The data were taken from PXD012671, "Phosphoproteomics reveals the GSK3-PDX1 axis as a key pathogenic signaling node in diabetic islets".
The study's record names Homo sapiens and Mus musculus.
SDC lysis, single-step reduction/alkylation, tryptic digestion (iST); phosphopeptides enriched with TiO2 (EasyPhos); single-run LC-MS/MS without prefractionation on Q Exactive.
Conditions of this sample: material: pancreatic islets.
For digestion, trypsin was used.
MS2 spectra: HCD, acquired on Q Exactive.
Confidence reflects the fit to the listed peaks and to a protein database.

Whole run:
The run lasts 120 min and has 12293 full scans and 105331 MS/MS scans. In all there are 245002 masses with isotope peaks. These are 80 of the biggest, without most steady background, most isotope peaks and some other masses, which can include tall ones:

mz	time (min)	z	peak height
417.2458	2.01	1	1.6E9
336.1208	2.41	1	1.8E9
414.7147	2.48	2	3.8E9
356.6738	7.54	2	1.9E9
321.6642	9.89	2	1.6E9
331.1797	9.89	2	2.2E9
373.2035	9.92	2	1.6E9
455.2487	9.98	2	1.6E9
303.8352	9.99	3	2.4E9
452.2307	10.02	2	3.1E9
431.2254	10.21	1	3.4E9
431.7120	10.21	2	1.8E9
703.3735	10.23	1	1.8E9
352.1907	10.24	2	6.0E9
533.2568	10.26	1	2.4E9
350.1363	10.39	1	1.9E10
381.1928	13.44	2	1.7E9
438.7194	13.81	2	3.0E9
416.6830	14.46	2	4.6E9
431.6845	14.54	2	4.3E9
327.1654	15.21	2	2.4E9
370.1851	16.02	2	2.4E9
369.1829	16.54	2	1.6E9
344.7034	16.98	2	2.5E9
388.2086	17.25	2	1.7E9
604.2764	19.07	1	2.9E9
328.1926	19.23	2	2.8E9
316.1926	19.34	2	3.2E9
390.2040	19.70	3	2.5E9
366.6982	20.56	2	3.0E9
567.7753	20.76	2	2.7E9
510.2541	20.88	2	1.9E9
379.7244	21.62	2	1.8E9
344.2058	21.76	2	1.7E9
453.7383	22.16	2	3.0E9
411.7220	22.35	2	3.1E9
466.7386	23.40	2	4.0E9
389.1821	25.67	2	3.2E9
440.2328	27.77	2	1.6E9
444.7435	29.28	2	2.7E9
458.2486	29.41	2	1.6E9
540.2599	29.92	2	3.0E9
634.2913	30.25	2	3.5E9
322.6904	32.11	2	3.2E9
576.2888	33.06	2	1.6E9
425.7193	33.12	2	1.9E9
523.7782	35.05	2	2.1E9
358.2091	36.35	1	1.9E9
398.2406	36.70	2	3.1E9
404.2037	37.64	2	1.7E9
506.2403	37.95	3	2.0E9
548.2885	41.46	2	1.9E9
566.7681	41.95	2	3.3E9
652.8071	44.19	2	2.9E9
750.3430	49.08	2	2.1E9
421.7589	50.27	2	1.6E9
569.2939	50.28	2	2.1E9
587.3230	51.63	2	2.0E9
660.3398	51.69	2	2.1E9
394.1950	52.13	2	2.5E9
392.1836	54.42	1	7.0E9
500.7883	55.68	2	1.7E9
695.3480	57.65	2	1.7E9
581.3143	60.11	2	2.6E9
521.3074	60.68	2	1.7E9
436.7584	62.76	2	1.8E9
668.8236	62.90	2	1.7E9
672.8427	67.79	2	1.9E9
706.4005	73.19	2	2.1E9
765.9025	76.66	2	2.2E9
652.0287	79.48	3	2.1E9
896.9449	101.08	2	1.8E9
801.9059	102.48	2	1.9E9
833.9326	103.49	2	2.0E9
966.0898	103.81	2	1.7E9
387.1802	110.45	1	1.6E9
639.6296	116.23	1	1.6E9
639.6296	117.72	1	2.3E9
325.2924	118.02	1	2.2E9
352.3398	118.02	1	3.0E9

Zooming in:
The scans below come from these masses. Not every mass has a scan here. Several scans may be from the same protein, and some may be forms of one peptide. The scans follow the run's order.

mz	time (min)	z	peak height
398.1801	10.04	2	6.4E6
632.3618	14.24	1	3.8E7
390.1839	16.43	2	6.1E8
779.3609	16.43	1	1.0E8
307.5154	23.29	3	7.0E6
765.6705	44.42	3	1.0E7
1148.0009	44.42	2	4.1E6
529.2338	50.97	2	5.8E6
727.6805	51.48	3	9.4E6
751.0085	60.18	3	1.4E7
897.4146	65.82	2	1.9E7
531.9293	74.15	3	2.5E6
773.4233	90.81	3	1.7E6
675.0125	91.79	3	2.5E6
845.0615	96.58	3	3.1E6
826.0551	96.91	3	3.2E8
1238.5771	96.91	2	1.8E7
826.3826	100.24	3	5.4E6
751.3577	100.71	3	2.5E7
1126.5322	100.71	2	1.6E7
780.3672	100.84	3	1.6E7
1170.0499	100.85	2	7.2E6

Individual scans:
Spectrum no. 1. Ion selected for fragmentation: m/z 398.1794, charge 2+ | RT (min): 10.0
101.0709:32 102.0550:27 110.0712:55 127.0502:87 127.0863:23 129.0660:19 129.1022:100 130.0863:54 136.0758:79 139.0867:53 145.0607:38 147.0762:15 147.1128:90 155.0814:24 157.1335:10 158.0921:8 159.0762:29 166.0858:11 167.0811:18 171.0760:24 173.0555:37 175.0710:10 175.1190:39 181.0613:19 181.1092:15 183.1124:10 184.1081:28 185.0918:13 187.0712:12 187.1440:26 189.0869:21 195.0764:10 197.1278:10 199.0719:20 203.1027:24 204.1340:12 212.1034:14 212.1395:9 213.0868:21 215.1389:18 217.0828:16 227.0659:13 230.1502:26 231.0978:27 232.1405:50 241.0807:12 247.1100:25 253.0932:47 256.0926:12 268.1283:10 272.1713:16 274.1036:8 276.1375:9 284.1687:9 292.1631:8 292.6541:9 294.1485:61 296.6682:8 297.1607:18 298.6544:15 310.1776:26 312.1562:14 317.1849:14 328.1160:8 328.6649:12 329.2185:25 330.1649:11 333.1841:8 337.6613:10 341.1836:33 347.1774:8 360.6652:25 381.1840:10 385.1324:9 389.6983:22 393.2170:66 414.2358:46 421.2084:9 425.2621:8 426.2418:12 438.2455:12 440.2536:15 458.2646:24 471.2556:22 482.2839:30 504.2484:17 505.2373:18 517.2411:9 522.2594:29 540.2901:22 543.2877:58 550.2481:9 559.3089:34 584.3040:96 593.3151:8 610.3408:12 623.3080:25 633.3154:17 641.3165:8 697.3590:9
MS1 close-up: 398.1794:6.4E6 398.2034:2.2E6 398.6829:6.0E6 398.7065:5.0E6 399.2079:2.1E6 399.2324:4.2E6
Proposed peptide: GDTEVM[+15.9949]K (strong, 90%)
Source protein: Chromogranin-A (CHGA, P10645)
Ion assignments:
- y1, 147.1128
- y2, 294.1485
- y3, 393.2170
- y4, 522.2594
- y5, 623.3080
- y5^2, 312.1562
- b2, 173.0555
- b3, 274.1036
- y1-H2O, 129.1022
- y1-NH3, 130.0863
- y2-CH4SO, 230.1502
- y2-H2O, 276.1375
- y3-CH4SO, 329.2185
- y4-CH4SO, 458.2646
- y4-H2O, 504.2484
- y4-NH3, 505.2373
- y5-CH4SO, 559.3089
- y6-H2O^2, 360.6652
- b3-H2O, 256.0926
- b4-H2O, 385.1324
- a2, 145.0607
- int(TEV), 330.1649
- immonium E, 102.0550

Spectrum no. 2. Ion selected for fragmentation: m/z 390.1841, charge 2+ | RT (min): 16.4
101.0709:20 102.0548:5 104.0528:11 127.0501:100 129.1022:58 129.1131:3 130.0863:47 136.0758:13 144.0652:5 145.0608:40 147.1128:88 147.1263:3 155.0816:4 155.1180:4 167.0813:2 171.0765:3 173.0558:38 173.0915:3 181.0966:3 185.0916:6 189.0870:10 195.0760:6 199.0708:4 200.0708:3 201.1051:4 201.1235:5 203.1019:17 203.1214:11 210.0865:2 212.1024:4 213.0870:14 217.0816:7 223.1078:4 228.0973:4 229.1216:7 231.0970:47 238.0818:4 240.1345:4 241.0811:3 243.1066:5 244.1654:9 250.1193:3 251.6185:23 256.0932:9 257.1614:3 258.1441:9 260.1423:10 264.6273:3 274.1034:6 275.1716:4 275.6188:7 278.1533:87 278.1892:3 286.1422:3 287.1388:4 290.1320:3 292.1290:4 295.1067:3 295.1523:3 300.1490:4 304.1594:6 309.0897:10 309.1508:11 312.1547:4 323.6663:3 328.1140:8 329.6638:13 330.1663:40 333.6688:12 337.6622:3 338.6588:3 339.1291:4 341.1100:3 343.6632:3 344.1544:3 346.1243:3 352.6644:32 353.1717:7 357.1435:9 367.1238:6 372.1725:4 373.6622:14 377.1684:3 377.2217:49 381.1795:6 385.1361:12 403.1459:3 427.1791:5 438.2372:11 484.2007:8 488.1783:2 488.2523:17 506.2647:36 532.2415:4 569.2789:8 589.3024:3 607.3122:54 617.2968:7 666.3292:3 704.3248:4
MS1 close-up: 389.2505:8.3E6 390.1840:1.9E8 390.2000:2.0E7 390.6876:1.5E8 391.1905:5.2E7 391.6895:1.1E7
Relative to scan 1, the neutral mass is about 15.99 Da lighter. Shared peaks include scan 1's b2, b3 and y1. Shifted by that mass, divided by the ion's charge: that scan's y2 to 278.1533, y3 to 377.2217, y4 to 506.2647, y5 to 607.3122, y5^2 to 304.1594.
Proposed peptide: GDTEVMK (very strong, 99%)
Source protein: Chromogranin-A (CHGA, P10645)
Ion assignments:
- y1, 147.1128
- y2, 278.1533
- y3, 377.2217
- y4, 506.2647
- y5, 607.3122
- y5^2, 304.1594
- b2, 173.0558
- b3, 274.1034
- b4, 403.1459
- y1-H2O, 129.1022
- y1-NH3, 130.0863
- y2-H2O, 260.1423
- y4-H2O, 488.2523
- y5-H2O, 589.3024
- y5-H2O^2, 295.1523
- y6-H2O, 704.3248
- y6-H2O^2, 352.6644
- b3-H2O, 256.0932
- b4-H2O, 385.1361
- b5-H2O, 484.2007
- a2, 145.0608
- prec-H2O^2, 381.1795
- int(DT-CO), 189.0870
- int(DT-H2O), 199.0708
- int(TE-CO), 203.1019
- int(TE-H2O), 213.0870
- int(DT), 217.0816
- int(TE), 231.0970
- int(TEV-H2O), 312.1547
- int(DTE-H2O), 328.1140
- int(TEV), 330.1663
- int(DTE), 346.1243
- immonium E, 102.0548
- immonium M, 104.0528

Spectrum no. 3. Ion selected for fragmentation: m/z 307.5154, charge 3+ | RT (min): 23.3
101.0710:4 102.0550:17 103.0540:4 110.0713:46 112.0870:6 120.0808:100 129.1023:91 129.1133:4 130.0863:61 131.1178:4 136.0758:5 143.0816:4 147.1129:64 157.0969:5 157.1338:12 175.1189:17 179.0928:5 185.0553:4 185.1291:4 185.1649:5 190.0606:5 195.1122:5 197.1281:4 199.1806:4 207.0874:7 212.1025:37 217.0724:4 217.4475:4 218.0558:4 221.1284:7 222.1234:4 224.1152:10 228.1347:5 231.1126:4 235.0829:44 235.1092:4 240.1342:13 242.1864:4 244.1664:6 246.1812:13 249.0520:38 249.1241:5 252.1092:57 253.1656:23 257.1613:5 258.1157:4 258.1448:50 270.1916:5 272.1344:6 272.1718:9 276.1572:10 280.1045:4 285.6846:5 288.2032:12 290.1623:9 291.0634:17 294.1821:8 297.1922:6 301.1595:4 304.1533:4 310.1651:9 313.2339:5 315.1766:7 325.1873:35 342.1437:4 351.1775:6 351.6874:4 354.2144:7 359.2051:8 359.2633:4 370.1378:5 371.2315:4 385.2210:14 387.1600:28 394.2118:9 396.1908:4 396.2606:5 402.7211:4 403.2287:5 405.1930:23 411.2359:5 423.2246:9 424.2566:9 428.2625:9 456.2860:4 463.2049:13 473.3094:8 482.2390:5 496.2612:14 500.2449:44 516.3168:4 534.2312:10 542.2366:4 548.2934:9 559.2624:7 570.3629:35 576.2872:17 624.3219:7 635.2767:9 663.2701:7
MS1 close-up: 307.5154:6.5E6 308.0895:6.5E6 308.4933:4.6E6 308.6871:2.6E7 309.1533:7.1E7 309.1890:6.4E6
Proposed peptide: VNHPNIVK (very strong, 99%)
Source protein: Mitogen-activated protein kinase kinase kinase 7 (MAP3K7, O43318)
Ion assignments:
- y1, 147.1129
- y2, 246.1812
- y3, 359.2633
- y4, 473.3094
- y5, 570.3629
- y5^2, 285.6846
- y6^2, 354.2144
- y7^2, 411.2359
- b3, 351.1775
- y1-H2O, 129.1023
- y1-NH3, 130.0863
- y4-NH3, 456.2860
- y7-NH3^2, 402.7211
- immonium H, 110.0713

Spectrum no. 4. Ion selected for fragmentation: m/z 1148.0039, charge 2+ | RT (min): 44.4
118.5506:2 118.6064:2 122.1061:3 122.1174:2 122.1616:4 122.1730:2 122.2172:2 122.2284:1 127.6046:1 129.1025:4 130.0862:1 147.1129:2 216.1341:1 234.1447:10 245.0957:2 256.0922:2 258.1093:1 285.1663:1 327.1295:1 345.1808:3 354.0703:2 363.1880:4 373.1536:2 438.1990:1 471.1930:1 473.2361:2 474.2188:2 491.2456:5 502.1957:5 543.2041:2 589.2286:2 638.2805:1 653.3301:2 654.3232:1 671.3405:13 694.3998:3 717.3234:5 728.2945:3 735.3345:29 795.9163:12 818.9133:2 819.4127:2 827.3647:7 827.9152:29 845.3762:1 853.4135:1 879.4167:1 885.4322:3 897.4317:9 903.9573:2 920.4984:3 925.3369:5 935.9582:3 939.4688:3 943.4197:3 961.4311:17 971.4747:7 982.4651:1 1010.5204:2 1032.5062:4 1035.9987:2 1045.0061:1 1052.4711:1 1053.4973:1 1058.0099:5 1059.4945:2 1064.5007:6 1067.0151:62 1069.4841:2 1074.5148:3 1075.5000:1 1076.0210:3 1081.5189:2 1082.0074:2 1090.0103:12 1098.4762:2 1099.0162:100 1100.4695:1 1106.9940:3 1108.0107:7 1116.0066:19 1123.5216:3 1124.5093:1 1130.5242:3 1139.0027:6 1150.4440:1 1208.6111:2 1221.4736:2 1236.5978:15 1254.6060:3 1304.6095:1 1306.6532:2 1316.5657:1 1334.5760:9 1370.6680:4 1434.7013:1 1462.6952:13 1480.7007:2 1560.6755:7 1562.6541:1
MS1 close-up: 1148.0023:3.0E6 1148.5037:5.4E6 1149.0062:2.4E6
Proposed peptide: S[+79.9663]GEATDGARPQALPEPM[+15.9949]QESK (strong, 85%) / S[+79.9663]GEATDGARPQALPEP[+15.9949]MQESK (very weak, 15%)
Source protein: Chromogranin-A (CHGA, P10645)
Ion assignments (top candidate):
- y1, 147.1129
- y2, 234.1447
- y3, 363.1880
- y4, 491.2456
- y5, 638.2805
- y6, 735.3345
- y8, 961.4311
- y9, 1074.5148
- y12, 1370.6680
- y15^2, 827.9152
- y16^2, 885.4322
- y17^2, 935.9582
- y18^2, 971.4747
- y19^2, 1035.9987
- y20^2, 1064.5007
- b3, 354.0703
- b9, 925.3369
- b11, 1150.4440
- b12, 1221.4736
- b13, 1334.5760
- b15, 1560.6755
- y1-H2O, 129.1025
- y1-NH3, 130.0862
- y2-H2O, 216.1341
- y3-H2O, 345.1808
- y4-H2O, 473.2361
- y4-NH3, 474.2188
- y6-CH4SO, 671.3405
- y6-H2O, 717.3234
- y8-CH4SO, 897.4317
- y8-H2O, 943.4197
- y9-CH4SO, 1010.5204
- y15-CH4SO^2, 795.9163
- y15-H2O^2, 818.9133
- y15-NH3^2, 819.4127
- y17-CH4SO^2, 903.9573
- y18-CH4SO^2, 939.4688
- y20-CH4SO^2, 1032.5062
- b3-H3PO4, 256.0922
- b4-H3PO4, 327.1295
- b6-H3PO4, 543.2041
- b9-H3PO4, 827.3647
- b11-H3PO4, 1052.4711
- b12-H3PO4, 1123.5216
- b13-H3PO4, 1236.5978
- b13-H2O, 1316.5657
- b15-H3PO4, 1462.6952
- prec-H3PO4^2, 1099.0162
- prec-CH4SO^2, 1116.0066
- prec-H2O^2, 1139.0027
- int(PM[+15.9949]), 245.0957
- int(QE), 258.1093
- int(GAR), 285.1663
- int(PM[+15.9949]Q), 373.1536
- int(PEPM[+15.9949]), 471.1930
- int(EPM[+15.9949]Q), 502.1957
- int(PM[+15.9949]QES), 589.2286
- int(PEPM[+15.9949]QE), 728.2945

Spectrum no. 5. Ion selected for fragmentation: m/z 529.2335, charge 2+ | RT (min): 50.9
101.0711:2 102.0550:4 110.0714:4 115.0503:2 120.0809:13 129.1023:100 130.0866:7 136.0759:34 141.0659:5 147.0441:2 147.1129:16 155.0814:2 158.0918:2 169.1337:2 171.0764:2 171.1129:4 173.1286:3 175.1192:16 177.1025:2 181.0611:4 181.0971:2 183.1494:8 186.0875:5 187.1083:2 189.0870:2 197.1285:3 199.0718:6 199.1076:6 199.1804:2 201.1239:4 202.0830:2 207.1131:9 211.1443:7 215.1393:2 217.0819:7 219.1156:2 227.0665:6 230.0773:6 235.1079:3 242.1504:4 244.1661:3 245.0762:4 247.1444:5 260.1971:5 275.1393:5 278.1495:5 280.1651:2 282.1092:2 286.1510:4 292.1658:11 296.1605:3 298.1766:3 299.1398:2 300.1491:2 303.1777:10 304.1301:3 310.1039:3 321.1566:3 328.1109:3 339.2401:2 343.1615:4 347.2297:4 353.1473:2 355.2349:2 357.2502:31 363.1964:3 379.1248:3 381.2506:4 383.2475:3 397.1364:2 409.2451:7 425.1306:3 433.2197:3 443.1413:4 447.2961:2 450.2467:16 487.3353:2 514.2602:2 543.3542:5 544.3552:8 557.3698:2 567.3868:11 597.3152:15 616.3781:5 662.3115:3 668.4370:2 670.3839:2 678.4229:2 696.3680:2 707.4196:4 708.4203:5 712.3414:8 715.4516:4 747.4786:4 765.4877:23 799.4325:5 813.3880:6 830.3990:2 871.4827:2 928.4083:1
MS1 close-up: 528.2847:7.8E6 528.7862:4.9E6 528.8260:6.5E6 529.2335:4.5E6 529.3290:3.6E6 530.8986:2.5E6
Proposed peptide: EDTDFFQR (very strong, 99%)
Source protein: Complex I intermediate-associated protein 30, mitochondrial (NDUFAF1, Q9Y375)
Ion assignments:
- y1, 175.1192
- y2, 303.1777
- y3, 450.2467
- y4, 597.3152
- y5, 712.3414
- y6, 813.3880
- y7, 928.4083
- b2, 245.0762
- y1-NH3, 158.0918
- y2-NH3, 286.1510
- y3-NH3, 433.2197
- b2-H2O, 227.0665
- b3-H2O, 328.1109
- b4-H2O, 443.1413
- a1, 102.0550
- a2, 217.0819
- immonium Q, 101.0711
- immonium F, 120.0809
Likely interfering peptide: NDLVEALKR (2+), giving b2 230.0773, b3 343.1615, y4 487.3353, y5 616.3781, y6 715.4516

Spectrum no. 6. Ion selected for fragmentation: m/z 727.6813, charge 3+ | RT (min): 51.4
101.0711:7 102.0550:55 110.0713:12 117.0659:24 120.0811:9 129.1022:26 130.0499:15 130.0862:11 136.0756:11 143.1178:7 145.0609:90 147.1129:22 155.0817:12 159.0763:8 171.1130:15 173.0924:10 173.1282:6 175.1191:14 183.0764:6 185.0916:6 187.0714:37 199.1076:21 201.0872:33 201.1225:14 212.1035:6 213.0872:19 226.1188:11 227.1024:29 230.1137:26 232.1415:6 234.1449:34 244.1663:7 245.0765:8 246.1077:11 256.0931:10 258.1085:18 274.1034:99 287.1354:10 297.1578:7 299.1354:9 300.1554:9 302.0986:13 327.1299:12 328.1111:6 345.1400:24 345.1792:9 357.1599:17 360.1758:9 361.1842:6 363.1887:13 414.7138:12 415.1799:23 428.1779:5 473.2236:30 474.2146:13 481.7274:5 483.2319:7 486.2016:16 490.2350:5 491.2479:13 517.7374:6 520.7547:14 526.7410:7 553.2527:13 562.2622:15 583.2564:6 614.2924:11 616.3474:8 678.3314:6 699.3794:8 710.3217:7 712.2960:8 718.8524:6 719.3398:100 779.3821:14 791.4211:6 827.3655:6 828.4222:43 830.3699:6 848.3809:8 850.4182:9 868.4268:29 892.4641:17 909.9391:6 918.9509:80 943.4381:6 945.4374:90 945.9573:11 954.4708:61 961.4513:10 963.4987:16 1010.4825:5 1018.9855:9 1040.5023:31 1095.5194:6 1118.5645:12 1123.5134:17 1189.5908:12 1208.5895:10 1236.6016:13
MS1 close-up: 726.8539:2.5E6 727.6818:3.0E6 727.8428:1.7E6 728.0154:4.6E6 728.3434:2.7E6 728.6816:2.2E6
Compared with scan 4, this peptide measures about 113.97 Da lighter. The peaks in common include that scan's y1, y2, y3 and y4.
Proposed peptide: SGEATD[-18.0106]GARPQALPEPMQESK (strong, 85%)
Source protein: Chromogranin-A (CHGA, P10645)
Ion assignments:
- y1, 147.1129
- y2, 234.1449
- y3, 363.1887
- y4, 491.2479
- y6, 719.3398
- y6^2, 360.1758
- y7, 848.3809
- y8, 945.4374
- y8^2, 473.2236
- y16^2, 868.4268
- y17^2, 918.9509
- y18^2, 954.4708
- y19^2, 1018.9855
- b2, 145.0609
- b3, 274.1034
- b4, 345.1400
- b9, 827.3655
- b11^2, 526.7410
- b12, 1123.5134
- b12^2, 562.2622
- b13, 1236.6016
- y1-H2O, 129.1022
- y1-NH3, 130.0862
- y3-H2O, 345.1792
- y3-H2O^2, 173.0924
- y4-NH3, 474.2146
- y7-H2O, 830.3699
- y9-H2O, 1040.5023
- y9-H2O^2, 520.7547
- y18-NH3^2, 945.9573
- y19-NH3^2, 1010.4825
- b3-H2O, 256.0931
- b4-H2O, 327.1299
- b5-H2O, 428.1779
- b11-H2O^2, 517.7374
- b12-H2O^2, 553.2527
- a2, 117.0659
- a3, 246.1077
- a12, 1095.5194
- int(GE-CO), 159.0763
- int(EA-H2O), 183.0764
- int(GE), 187.0714
- int(PE-CO), 199.1076
- int(EA), 201.0872
- int(PQ), 226.1188
- int(PE), 227.1024
- int(QE-CO), 230.1137
- int(QE), 258.1085
- int(PQA), 297.1578
- int(PMQ), 357.1599
- int(EPMQ), 486.2016
- int(PEPMQ), 583.2564
- int(PEPMQE), 712.2960
- immonium Q, 101.0711
- immonium E, 102.0550

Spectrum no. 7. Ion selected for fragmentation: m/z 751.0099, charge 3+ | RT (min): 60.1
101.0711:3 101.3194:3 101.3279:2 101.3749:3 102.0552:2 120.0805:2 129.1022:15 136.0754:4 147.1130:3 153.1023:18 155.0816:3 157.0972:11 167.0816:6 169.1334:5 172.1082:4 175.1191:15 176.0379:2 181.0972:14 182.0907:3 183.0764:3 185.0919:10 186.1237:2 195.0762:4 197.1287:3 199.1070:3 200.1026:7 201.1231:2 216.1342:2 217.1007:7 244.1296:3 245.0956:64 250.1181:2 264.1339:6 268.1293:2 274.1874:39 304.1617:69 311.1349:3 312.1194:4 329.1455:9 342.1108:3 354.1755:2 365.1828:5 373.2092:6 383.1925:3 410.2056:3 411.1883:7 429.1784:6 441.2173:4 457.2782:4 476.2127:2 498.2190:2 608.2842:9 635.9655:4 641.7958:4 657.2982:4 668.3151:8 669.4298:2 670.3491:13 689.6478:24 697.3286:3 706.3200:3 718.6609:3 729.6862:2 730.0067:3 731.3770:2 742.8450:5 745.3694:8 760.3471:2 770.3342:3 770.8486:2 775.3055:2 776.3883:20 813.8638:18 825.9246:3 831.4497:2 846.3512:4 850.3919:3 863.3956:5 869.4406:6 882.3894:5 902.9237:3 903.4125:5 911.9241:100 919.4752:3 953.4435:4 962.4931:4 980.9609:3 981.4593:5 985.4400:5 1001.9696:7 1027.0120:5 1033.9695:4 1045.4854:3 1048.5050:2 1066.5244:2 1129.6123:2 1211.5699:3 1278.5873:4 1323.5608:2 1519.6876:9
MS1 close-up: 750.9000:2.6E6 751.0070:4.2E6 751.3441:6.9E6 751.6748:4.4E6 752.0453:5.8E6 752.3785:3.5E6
Proposed peptide: PSPM[+15.9949]PVSQEC[+57.0215]FETLRGDER (very strong, 99%)
Source protein: Chromogranin-A (CHGA, P10645)
Ion assignments:
- y1, 175.1191
- y2, 304.1617
- y4, 476.2127
- y10^2, 641.7958
- y11^2, 706.3200
- y13^2, 813.8638
- y14^2, 863.3956
- y15^2, 911.9241
- y16^2, 985.4400
- y16^3, 657.2982
- y17^2, 1033.9695
- y17^3, 689.6478
- y18^3, 718.6609
- b2, 185.0919
- b4, 429.1784
- y15-H2O^2, 902.9237
- y15-NH3^2, 903.4125
- y16-CH4SO^2, 953.4435
- y17-CH4SO^2, 1001.9696
- b2-H2O, 167.0816
- b3-H2O, 264.1339
- b4-CH4SO, 365.1828
- a2, 157.0972
- int(PM[+15.9949]PV), 441.2173
- immonium Q, 101.0711
- immonium E, 102.0552
- immonium F, 120.0805

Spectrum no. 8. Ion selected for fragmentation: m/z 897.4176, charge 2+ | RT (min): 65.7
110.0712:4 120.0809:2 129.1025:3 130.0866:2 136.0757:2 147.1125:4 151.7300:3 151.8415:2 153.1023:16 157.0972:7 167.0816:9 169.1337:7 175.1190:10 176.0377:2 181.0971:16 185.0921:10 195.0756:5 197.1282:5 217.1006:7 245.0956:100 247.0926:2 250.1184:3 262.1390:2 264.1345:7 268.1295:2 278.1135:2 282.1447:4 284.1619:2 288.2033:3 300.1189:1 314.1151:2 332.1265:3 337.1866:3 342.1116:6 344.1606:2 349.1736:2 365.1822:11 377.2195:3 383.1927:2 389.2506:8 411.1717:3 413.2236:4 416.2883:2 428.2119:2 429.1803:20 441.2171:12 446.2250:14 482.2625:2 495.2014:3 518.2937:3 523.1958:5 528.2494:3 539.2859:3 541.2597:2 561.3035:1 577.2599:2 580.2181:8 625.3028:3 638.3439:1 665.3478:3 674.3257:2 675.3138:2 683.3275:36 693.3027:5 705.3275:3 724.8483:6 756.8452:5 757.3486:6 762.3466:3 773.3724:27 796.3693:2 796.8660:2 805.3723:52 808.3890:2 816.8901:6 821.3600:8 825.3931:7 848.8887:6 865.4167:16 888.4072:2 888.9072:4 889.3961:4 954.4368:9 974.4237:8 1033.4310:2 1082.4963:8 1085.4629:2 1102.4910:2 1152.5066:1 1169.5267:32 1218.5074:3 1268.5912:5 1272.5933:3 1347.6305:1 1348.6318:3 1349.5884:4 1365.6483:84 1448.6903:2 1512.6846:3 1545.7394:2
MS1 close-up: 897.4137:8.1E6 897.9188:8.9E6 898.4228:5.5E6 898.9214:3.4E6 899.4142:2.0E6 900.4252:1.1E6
Against scan 7, the neutral mass is about 457.19 Da lighter. Recurring here: that scan's b2, b4 and y1. Moved by the same mass, divided by the ion's charge: scan 7's y15^2 to 683.3275 (y11^2 here), y16^2 to 756.8452 (y12^2 here), y17^2 to 805.3723 (y13^2 here).
Proposed peptide: PSPM[+15.9949]PVSQEC[+57.0215]FETLR (very strong, 99%)
Source protein: Chromogranin-A (CHGA, P10645)
Ion assignments:
- y1, 175.1190
- y2, 288.2033
- y3, 389.2506
- y4, 518.2937
- y6, 825.3931
- y7, 954.4368
- y8, 1082.4963
- y9, 1169.5267
- y10, 1268.5912
- y11, 1365.6483
- y11^2, 683.3275
- y12, 1512.6846
- y12^2, 756.8452
- y13^2, 805.3723
- y14^2, 848.8887
- b2, 185.0921
- b3, 282.1447
- b4, 429.1803
- b6, 625.3028
- y9-NH3, 1152.5066
- y11-H2O, 1347.6305
- y11-NH3, 1348.6318
- y11-H2O^2, 674.3257
- y12-CH4SO, 1448.6903
- y12-CH4SO^2, 724.8483
- y13-CH4SO, 1545.7394
- y13-CH4SO^2, 773.3724
- y13-H2O^2, 796.3693
- y13-NH3^2, 796.8660
- y14-CH4SO^2, 816.8901
- b2-H2O, 167.0816
- b3-H2O, 264.1345
- b4-CH4SO, 365.1822
- b4-H2O, 411.1717
- b6-CH4SO, 561.3035
- a2, 157.0972
- prec-CH4SO^2, 865.4167
- prec-H2O^2, 888.4072
- prec-NH3^2, 888.9072
- int(PV-CO), 169.1337
- int(PV), 197.1282
- int(PM[+15.9949]-CO), 217.1006
- int(PM[+15.9949]), 245.0956
- int(PVS), 284.1619
- int(SPM[+15.9949]-H2O), 314.1151
- int(SPM[+15.9949]), 332.1265
- int(PM[+15.9949]PV), 441.2171
- int(PM[+15.9949]PVS), 528.2494
- int(PVSQE), 541.2597
- immonium F, 120.0809
- y12^2 isotope, 757.3486

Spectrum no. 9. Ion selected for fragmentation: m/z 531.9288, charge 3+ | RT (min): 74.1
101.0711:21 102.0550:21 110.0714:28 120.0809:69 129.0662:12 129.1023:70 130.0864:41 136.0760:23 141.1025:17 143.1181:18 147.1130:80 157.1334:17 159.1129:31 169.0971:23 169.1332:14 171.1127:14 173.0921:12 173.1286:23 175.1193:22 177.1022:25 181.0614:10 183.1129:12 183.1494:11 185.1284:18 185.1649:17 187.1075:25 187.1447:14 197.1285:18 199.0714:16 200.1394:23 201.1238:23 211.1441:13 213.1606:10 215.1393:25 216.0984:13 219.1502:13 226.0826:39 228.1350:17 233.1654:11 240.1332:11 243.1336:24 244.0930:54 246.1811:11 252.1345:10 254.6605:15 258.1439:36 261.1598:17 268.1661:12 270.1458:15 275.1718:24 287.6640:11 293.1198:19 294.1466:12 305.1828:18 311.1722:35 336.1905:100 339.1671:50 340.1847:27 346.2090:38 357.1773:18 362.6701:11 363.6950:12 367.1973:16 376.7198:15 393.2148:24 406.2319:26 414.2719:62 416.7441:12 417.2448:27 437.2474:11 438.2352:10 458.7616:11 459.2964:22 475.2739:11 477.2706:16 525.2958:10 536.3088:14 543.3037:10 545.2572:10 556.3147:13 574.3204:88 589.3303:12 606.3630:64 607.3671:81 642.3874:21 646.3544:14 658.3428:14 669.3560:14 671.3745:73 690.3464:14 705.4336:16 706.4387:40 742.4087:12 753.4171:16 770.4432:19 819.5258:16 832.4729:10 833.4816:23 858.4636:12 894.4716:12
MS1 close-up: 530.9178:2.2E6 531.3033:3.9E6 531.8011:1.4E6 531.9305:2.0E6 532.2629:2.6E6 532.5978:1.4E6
Proposed peptide: unassigned

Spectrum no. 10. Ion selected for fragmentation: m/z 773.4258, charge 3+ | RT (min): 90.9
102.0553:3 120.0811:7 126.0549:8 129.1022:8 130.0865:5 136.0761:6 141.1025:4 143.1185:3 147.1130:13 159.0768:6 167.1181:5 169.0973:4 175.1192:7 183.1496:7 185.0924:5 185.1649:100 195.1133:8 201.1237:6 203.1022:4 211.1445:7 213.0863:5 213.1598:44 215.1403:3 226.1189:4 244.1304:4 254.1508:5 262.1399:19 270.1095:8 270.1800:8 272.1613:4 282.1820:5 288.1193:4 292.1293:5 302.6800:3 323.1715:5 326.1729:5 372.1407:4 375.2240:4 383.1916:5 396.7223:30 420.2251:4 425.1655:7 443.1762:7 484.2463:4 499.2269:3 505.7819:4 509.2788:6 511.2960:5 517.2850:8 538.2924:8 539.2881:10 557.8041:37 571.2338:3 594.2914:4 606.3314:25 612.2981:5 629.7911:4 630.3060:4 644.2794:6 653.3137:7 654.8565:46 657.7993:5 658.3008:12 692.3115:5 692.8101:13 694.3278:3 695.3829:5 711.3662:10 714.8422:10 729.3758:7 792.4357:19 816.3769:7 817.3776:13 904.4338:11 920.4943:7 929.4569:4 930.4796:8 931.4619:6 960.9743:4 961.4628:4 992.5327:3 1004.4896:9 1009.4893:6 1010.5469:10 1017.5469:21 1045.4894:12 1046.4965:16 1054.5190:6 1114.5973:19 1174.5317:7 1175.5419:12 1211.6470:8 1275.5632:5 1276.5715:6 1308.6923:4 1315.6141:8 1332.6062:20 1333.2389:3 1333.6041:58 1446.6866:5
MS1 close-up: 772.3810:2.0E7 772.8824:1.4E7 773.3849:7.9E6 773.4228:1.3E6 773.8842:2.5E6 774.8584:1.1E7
Proposed peptide: EGTLTQVPLAPPPPGAPPSPAPAR (very strong, 99%)
Source protein: Protein PRRC2A (PRRC2A, P48634)
Ion assignments:
- y1, 175.1192
- y5, 511.2960
- y7, 695.3829
- y8, 792.4357
- y8^2, 396.7223
- y10, 920.4943
- y11, 1017.5469
- y11^2, 509.2788
- y12, 1114.5973
- y12^2, 557.8041
- y13, 1211.6470
- y13^2, 606.3314
- y14, 1308.6923
- y14^2, 654.8565
- b3, 288.1193
- b6, 630.3060
- b7, 729.3758
- b10, 1010.5469
- b3-H2O, 270.1095
- b4-H2O, 383.1916
- b5-H2O, 484.2463
- b6-H2O, 612.2981
- b7-H2O, 711.3662
- b10-H2O, 992.5327
- a1, 102.0553
- a2, 159.0768
- int(PGA), 226.1189
- int(GTL-H2O), 254.1508
- int(GTL), 272.1613
- int(PLA), 282.1820
- int(PPGA), 323.1715
- int(PPPGA), 420.2251

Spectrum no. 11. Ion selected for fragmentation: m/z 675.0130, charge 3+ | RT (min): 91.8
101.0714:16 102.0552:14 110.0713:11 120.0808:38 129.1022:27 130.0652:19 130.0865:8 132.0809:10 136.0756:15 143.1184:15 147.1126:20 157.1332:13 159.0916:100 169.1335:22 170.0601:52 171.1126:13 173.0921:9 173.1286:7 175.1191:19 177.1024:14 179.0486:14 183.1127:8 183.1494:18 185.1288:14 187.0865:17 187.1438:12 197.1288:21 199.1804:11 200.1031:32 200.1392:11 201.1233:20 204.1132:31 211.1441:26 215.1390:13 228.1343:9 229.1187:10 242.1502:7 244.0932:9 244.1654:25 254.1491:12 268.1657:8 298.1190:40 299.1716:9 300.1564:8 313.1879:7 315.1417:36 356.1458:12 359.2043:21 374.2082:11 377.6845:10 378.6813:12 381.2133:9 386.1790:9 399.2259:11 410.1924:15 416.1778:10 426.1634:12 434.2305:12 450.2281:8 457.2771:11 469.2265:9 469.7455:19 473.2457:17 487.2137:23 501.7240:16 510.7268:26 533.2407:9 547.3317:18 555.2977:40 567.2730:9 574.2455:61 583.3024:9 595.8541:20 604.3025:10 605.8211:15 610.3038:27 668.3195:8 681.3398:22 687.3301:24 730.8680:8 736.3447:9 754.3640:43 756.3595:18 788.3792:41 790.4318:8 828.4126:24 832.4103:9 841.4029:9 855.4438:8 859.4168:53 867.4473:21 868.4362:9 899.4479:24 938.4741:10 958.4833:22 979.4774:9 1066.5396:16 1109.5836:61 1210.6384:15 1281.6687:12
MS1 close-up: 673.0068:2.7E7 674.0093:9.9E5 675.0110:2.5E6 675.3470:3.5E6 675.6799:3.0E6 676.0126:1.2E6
Proposed peptide: WQAQDLATPLAFAHNPSR (very strong, 99%)
Source protein: NAD-dependent protein deacylase sirtuin-5, mitochondrial (SIRT5, Q9NXA8)
Ion assignments:
- y1, 175.1191
- y3, 359.2043
- y4, 473.2457
- y5, 610.3038
- y6, 681.3398
- y7, 828.4126
- y8, 899.4479
- y8^2, 450.2281
- y10, 1109.5836
- y10^2, 555.2977
- y11, 1210.6384
- y11^2, 605.8211
- y12, 1281.6687
- b2, 315.1417
- b3, 386.1790
- b2-NH3, 298.1190
- int(DLA), 300.1564
- immonium Q, 101.0714
- immonium H, 110.0713
- immonium F, 120.0808
- immonium W, 159.0916
Likely interfering peptide: GTGGVDTAATGGVFDISNLDR (3+), giving b6 487.2137, y5 604.3025, y7 832.4103, y8 979.4774

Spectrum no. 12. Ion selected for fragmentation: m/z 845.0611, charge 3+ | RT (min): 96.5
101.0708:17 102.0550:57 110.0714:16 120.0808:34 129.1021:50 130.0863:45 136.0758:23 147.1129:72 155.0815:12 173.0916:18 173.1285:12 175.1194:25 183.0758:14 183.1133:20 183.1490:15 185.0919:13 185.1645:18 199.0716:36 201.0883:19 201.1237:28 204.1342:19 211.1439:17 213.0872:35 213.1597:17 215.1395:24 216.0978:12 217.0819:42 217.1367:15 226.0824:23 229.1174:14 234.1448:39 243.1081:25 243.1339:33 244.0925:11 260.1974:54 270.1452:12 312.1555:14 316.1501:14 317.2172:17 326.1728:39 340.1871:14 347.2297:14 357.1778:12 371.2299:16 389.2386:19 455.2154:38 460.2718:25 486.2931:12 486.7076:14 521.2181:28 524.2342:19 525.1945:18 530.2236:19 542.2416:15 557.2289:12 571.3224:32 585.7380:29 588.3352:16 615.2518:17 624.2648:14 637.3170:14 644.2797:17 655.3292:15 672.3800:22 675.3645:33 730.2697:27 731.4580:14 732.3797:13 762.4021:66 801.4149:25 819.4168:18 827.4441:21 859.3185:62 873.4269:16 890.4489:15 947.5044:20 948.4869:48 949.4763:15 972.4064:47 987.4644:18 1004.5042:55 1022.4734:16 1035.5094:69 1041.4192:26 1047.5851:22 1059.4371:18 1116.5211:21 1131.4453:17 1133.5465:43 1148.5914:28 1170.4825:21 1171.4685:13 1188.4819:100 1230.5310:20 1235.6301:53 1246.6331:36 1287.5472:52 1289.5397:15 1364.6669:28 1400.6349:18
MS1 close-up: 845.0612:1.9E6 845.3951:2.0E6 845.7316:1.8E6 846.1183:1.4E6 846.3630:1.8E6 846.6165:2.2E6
Proposed peptide: H[+57.0215]SGFEDELSEVLENQSSQAELK (weak, 50%) / HSGFE[+57.0215]DELSEVLENQSSQAELK (very weak, 5%)
Source protein: Chromogranin-A (CHGA, P10645), if the peptide is right
Ion assignments (top candidate):
- y1, 147.1129
- y2, 260.1974
- y3, 389.2386
- y4, 460.2718
- y5, 588.3352
- y6, 675.3645
- y7, 762.4021
- y8, 890.4489
- y9, 1004.5042
- y10, 1133.5465
- y11, 1246.6331
- b5, 615.2518
- b7, 859.3185
- b8, 972.4064
- b8^2, 486.7076
- b9, 1059.4371
- b9^2, 530.2236
- b10, 1188.4819
- b11, 1287.5472
- b11^2, 644.2797
- b12, 1400.6349
- y1-H2O, 129.1021
- y1-NH3, 130.0863
- y3-H2O, 371.2299
- y8-NH3, 873.4269
- y9-NH3, 987.4644
- y10-NH3, 1116.5211
- b9-H2O, 1041.4192
- b9-H2O^2, 521.2181
- b10-H2O, 1170.4825
- b10-H2O^2, 585.7380
- int(AE-CO), 173.0916
- int(LS-CO), 173.1285
- int(AE-H2O), 183.0758
- int(LS-H2O), 183.1133
- int(VL-CO), 185.1645
- int(SE-H2O), 199.0716
- int(AE), 201.0883
- int(LS), 201.1237
- int(VL), 213.1597
- int(EL-CO), 215.1395
- int(QS), 216.0978
- int(SE), 217.0819
- int(EN-H2O), 226.0824
- int(EV), 229.1174
- int(NQ), 243.1081
- int(EL), 243.1339
- int(EN), 244.0925
- int(SEV), 316.1501
- int(LEN), 357.1778
- immonium Q, 101.0708
- immonium E, 102.0550
- immonium H, 110.0714
- immonium F, 120.0808

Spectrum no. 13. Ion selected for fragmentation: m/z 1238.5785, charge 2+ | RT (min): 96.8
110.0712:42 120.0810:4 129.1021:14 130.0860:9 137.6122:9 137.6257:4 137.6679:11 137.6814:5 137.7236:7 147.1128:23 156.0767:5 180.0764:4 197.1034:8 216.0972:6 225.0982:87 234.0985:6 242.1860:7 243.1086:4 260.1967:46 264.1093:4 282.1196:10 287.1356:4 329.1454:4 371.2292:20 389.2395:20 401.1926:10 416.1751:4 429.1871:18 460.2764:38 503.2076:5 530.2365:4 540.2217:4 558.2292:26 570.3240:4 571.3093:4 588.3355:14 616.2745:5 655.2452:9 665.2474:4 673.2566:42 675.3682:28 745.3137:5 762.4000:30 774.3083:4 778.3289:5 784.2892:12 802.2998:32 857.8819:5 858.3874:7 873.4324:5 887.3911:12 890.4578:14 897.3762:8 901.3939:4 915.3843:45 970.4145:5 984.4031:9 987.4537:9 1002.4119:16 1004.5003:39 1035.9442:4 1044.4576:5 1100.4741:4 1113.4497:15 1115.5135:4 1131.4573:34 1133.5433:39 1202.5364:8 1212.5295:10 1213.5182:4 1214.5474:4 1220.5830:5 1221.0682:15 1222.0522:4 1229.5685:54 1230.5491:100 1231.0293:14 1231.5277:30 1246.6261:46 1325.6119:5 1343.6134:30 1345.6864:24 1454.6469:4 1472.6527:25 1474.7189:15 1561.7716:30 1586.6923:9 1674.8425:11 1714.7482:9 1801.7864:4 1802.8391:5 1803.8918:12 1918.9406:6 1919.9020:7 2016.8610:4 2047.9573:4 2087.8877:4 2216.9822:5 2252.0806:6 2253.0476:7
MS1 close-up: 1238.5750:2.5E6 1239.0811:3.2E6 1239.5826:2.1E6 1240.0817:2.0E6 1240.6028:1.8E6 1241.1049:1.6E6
Proposed peptide: HSGFEDELSEVLENQSSQAELK (very strong, 99%)
Source protein: Chromogranin-A (CHGA, P10645)
Ion assignments:
- y1, 147.1128
- y2, 260.1967
- y3, 389.2395
- y4, 460.2764
- y5, 588.3355
- y6, 675.3682
- y7, 762.4000
- y8, 890.4578
- y9, 1004.5003
- y10, 1133.5433
- y11, 1246.6261
- y12, 1345.6864
- y14, 1561.7716
- y15, 1674.8425
- y16, 1803.8918
- y17, 1918.9406
- y18, 2047.9573
- b2, 225.0982
- b3, 282.1196
- b4, 429.1871
- b5, 558.2292
- b6, 673.2566
- b7, 802.2998
- b8, 915.3843
- b9, 1002.4119
- b10, 1131.4573
- b12, 1343.6134
- b13, 1472.6527
- b14, 1586.6923
- b15, 1714.7482
- b15^2, 857.8819
- b16, 1801.7864
- b16^2, 901.3939
- b18, 2016.8610
- b19^2, 1044.4576
- y1-H2O, 129.1021
- y1-NH3, 130.0860
- y2-H2O, 242.1860
- y3-H2O, 371.2292
- y5-H2O, 570.3240
- y5-NH3, 571.3093
- y8-NH3, 873.4324
- b3-H2O, 264.1093
- b5-H2O, 540.2217
- b6-H2O, 655.2452
- b7-H2O, 784.2892
- b8-H2O, 897.3762
- b9-H2O, 984.4031
- b10-H2O, 1113.4497
- b11-H2O, 1212.5295
- b12-H2O, 1325.6119
- b13-H2O, 1454.6469
- b19-NH3^2, 1035.9442
- b20-NH3^2, 1100.4741
- a2, 197.1034
- a4, 401.1926
- a5, 530.2365
- a7, 774.3083
- a8, 887.3911
- prec-H2O^2, 1229.5685
- int(QS), 216.0972
- int(NQ), 243.1086
- int(SQA), 287.1356
- int(QAE), 329.1454
- int(SQAE), 416.1751
- immonium H, 110.0712
- immonium F, 120.0810
- b15^2 isotope, 858.3874

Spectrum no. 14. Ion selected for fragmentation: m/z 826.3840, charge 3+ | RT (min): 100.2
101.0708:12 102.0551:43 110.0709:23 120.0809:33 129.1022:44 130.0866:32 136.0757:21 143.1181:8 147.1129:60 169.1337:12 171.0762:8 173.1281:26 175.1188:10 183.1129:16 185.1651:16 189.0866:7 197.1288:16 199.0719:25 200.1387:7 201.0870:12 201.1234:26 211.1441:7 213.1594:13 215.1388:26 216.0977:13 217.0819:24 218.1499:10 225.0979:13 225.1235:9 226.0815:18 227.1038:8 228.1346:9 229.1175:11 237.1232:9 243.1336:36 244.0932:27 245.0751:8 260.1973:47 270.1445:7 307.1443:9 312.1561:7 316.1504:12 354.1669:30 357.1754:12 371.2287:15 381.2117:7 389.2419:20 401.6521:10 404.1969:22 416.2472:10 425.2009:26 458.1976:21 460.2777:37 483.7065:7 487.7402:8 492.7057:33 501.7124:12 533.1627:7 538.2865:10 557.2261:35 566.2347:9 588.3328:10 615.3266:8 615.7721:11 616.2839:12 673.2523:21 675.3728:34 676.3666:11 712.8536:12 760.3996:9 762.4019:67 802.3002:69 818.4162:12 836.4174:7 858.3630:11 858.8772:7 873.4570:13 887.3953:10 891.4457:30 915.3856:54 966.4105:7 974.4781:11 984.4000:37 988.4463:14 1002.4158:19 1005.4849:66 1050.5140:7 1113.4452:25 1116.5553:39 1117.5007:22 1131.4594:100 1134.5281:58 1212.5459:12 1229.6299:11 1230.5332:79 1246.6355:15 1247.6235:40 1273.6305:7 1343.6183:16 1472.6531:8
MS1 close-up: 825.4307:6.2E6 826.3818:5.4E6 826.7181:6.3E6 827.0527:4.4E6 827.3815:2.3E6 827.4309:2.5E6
Relative to scan 13, the neutral mass is about 0.99 Da heavier. The peaks in common include scan 13's b13, y1, y2, y3, y4, y5, y6 and y7. Moved by the same mass, divided by the ion's charge: that scan's b15^2 to 858.3630, y8 to 891.4457, y9 to 1005.4849, y10 to 1134.5281, y11 to 1247.6235.
Proposed peptide: HSGFEDELSEVLENQ[+0.9840]SSQAELK (very strong, 98%)
Source protein: Chromogranin-A (CHGA, P10645)
Ion assignments:
- y1, 147.1129
- y2, 260.1973
- y3, 389.2419
- y4, 460.2777
- y5, 588.3328
- y6, 675.3728
- y7, 762.4019
- y8, 891.4457
- y9, 1005.4849
- y10, 1134.5281
- y11, 1247.6235
- b2, 225.0979
- b6, 673.2523
- b7, 802.3002
- b7^2, 401.6521
- b8, 915.3856
- b8^2, 458.1976
- b9, 1002.4158
- b9^2, 501.7124
- b10, 1131.4594
- b10^2, 566.2347
- b11, 1230.5332
- b11^2, 615.7721
- b12, 1343.6183
- b13, 1472.6531
- b15^2, 858.3630
- y1-H2O, 129.1022
- y1-NH3, 130.0866
- y3-H2O, 371.2287
- y9-NH3, 988.4463
- y10-NH3, 1117.5007
- b9-H2O, 984.4000
- b9-H2O^2, 492.7057
- b10-H2O, 1113.4452
- b10-H2O^2, 557.2261
- a8, 887.3953
- int(LS-CO), 173.1281
- int(LS-H2O), 183.1129
- int(VL-CO), 185.1651
- int(SE-CO), 189.0866
- int(SE-H2O), 199.0719
- int(AE), 201.0870
- int(LS), 201.1234
- int(VL), 213.1594
- int(EL-CO), 215.1388
- int(SQ), 216.0977
- int(SE), 217.0819
- int(EL-H2O), 225.1235
- int(EN-H2O), 226.0815
- int(EV), 229.1175
- int(EL), 243.1336
- int(EN), 244.0932
- int(ED), 245.0751
- int(SEV), 316.1504
- int(LEN), 357.1754
- immonium Q, 101.0708
- immonium E, 102.0551
- immonium H, 110.0709
- immonium F, 120.0809

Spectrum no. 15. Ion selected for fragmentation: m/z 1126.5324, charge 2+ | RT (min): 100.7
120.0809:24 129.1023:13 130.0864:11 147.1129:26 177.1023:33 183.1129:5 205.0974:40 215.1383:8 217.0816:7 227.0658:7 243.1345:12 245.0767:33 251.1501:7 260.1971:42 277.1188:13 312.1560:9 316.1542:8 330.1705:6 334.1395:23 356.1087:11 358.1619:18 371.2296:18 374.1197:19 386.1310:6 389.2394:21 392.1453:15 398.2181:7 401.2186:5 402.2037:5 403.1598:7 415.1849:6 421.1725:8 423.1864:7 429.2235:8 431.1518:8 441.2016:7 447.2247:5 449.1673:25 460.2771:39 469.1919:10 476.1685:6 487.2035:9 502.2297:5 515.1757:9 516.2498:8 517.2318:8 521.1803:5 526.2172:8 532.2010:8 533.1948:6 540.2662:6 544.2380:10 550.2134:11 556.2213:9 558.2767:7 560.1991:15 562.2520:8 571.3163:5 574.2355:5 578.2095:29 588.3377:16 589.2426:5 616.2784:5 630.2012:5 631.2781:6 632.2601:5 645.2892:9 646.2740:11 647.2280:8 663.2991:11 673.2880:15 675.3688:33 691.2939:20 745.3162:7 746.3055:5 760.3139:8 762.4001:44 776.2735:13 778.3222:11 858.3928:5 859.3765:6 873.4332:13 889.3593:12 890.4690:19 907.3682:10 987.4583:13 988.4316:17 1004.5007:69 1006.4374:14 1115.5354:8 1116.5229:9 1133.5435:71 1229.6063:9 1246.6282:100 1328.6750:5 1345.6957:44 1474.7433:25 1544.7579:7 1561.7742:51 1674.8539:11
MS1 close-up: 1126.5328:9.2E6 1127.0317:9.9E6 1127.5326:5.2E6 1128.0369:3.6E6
Compared with scan 13, this peptide measures about 224.09 Da lighter. Shared peaks include that scan's y6, y7, y9, y10, y11, y12, y14 and y15. Shifted by that mass: scan 13's b4 to 205.0974 (b2 here), b5 to 334.1395 (b3 here), b6 to 449.1673 (b4 here), b7 to 578.2095 (b5 here), b8 to 691.2939 (b6 here).
Proposed peptide: GFEDELSEVLENQSSQAELK (very strong, 99%)
Source protein: Chromogranin-A (CHGA, P10645)
Ion assignments:
- y1, 147.1129
- y2, 260.1971
- y3, 389.2394
- y4, 460.2771
- y5, 588.3377
- y6, 675.3688
- y7, 762.4001
- y9, 1004.5007
- y10, 1133.5435
- y11, 1246.6282
- y12, 1345.6957
- y13, 1474.7433
- y14, 1561.7742
- y15, 1674.8539
- b2, 205.0974
- b3, 334.1395
- b4, 449.1673
- b5, 578.2095
- b6, 691.2939
- b7, 778.3222
- b8, 907.3682
- b9, 1006.4374
- y1-H2O, 129.1023
- y1-NH3, 130.0864
- y3-H2O, 371.2296
- y8-NH3, 873.4332
- y10-H2O, 1115.5354
- y10-NH3, 1116.5229
- y11-NH3, 1229.6063
- y12-NH3, 1328.6750
- y14-NH3, 1544.7579
- b4-H2O, 431.1518
- b5-H2O, 560.1991
- b6-H2O, 673.2880
- b7-H2O, 760.3139
- b8-H2O, 889.3593
- b9-H2O, 988.4316
- a2, 177.1023
- a4, 421.1725
- a5, 550.2134
- a6, 663.2991
- int(EL-CO), 215.1383
- int(SE), 217.0816
- int(ED-H2O), 227.0658
- int(EL), 243.1345
- int(ED), 245.0767
- int(FE), 277.1188
- int(EDE-H2O), 356.1087
- int(DEL), 358.1619
- int(EDE), 374.1197
- int(FED), 392.1453
- int(EDEL), 487.2035
- immonium F, 120.0809

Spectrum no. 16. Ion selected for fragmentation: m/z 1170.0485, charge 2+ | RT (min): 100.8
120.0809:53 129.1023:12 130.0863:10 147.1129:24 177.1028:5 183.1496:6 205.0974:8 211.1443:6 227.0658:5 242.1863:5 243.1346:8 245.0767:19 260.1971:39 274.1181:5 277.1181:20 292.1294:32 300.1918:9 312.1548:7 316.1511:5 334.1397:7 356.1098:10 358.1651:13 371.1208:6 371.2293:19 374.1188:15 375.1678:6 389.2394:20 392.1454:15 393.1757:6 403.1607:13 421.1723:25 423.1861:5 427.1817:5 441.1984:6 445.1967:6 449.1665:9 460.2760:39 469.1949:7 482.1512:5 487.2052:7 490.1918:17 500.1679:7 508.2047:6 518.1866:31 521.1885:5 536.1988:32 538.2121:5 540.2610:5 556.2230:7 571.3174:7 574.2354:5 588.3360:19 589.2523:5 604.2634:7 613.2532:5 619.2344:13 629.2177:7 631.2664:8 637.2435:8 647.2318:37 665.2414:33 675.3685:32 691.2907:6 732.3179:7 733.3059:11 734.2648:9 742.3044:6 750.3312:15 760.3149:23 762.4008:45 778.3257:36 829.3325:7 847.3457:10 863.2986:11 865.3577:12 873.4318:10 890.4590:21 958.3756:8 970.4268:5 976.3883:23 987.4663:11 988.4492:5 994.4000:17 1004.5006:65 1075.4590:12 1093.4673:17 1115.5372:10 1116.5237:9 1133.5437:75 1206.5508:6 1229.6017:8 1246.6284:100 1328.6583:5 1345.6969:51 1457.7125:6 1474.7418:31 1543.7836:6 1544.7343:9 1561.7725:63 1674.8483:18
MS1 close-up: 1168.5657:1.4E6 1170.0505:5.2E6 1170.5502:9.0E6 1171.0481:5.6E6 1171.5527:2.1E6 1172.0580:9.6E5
Against scan 15, this peptide measures about 87.03 Da heavier. Shared peaks include scan 15's y7, y9, y10, y11, y12, y13, y14 and y15. Shifted by that mass: that scan's b2 to 292.1294 (b3 here), b3 to 421.1723 (b4 here), b4 to 536.1988 (b5 here), b5 to 665.2414 (b6 here), b6 to 778.3257 (b7 here).
Proposed peptide: SGFEDELSEVLENQSSQAELK (very strong, 99%)
Source protein: Chromogranin-A (CHGA, P10645)
Ion assignments:
- y1, 147.1129
- y2, 260.1971
- y3, 389.2394
- y4, 460.2760
- y5, 588.3360
- y6, 675.3685
- y7, 762.4008
- y8, 890.4590
- y9, 1004.5006
- y10, 1133.5437
- y11, 1246.6284
- y12, 1345.6969
- y13, 1474.7418
- y14, 1561.7725
- y15, 1674.8483
- b3, 292.1294
- b4, 421.1723
- b5, 536.1988
- b6, 665.2414
- b7, 778.3257
- b8, 865.3577
- b9, 994.4000
- b10, 1093.4673
- b11, 1206.5508
- y1-H2O, 129.1023
- y1-NH3, 130.0863
- y2-H2O, 242.1863
- y3-H2O, 371.2293
- y8-NH3, 873.4318
- y9-NH3, 987.4663
- y10-H2O, 1115.5372
- y10-NH3, 1116.5237
- y11-NH3, 1229.6017
- y12-NH3, 1328.6583
- y13-NH3, 1457.7125
- y14-NH3, 1544.7343
- b3-H2O, 274.1181
- b4-H2O, 403.1607
- b5-H2O, 518.1866
- b6-H2O, 647.2318
- b7-H2O, 760.3149
- b8-H2O, 847.3457
- b9-H2O, 976.3883
- b10-H2O, 1075.4590
- a4, 393.1757
- a5, 508.2047
- a6, 637.2435
- a7, 750.3312
- int(GF-CO), 177.1028
- int(GF), 205.0974
- int(ED-H2O), 227.0658
- int(EL), 243.1346
- int(ED), 245.0767
- int(FE), 277.1181
- int(SEV), 316.1511
- int(GFE), 334.1397
- int(EDE-H2O), 356.1098
- int(EDE), 374.1188
- int(FED), 392.1454
- int(DELS), 445.1967
- int(GFED), 449.1665
- int(EDEL), 487.2052
- int(FEDE), 521.1885
- immonium F, 120.0809

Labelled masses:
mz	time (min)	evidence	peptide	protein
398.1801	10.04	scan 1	GDTEVM[+15.9949]K	CHGA
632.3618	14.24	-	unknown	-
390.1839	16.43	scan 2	GDTEVMK	CHGA
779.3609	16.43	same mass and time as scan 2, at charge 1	GDTEVMK	CHGA
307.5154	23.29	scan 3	VNHPNIVK	MAP3K7
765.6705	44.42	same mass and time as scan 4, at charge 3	S[+79.9663]GEATDGARPQALPEPM[+15.9949]QESK (site uncertain)	CHGA
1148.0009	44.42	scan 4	S[+79.9663]GEATDGARPQALPEPM[+15.9949]QESK (site uncertain)	CHGA
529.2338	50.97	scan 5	EDTDFFQR	NDUFAF1
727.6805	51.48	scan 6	SGEATD[-18.0106]GARPQALPEPMQESK	CHGA
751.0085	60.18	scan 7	PSPM[+15.9949]PVSQEC[+57.0215]FETLRGDER	CHGA
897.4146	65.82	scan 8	PSPM[+15.9949]PVSQEC[+57.0215]FETLR	CHGA
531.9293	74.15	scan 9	unknown	-
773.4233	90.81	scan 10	EGTLTQVPLAPPPPGAPPSPAPAR	PRRC2A
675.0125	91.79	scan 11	WQAQDLATPLAFAHNPSR	SIRT5
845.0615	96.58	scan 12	H[+57.0215]SGFEDELSEVLENQSSQAELK (uncertain)	CHGA, if the peptide is right
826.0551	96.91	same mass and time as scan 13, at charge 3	HSGFEDELSEVLENQSSQAELK	CHGA
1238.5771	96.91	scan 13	HSGFEDELSEVLENQSSQAELK	CHGA
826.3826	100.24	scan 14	HSGFEDELSEVLENQ[+0.9840]SSQAELK	CHGA
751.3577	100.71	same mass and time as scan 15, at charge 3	GFEDELSEVLENQSSQAELK	CHGA
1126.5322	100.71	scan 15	GFEDELSEVLENQSSQAELK	CHGA
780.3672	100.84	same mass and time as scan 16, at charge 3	SGFEDELSEVLENQSSQAELK	CHGA
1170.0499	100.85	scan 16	SGFEDELSEVLENQSSQAELK	CHGA

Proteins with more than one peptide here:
- Scans 1, 2, 4, 6, 7, 8, 13, 14, 15 and 16: 7 peptides of Chromogranin-A (CHGA, P10645). These scans cover residues 28-34, 47-65, 97-118 and 142-162 of its 457 residues. Scan 12 may belong here too.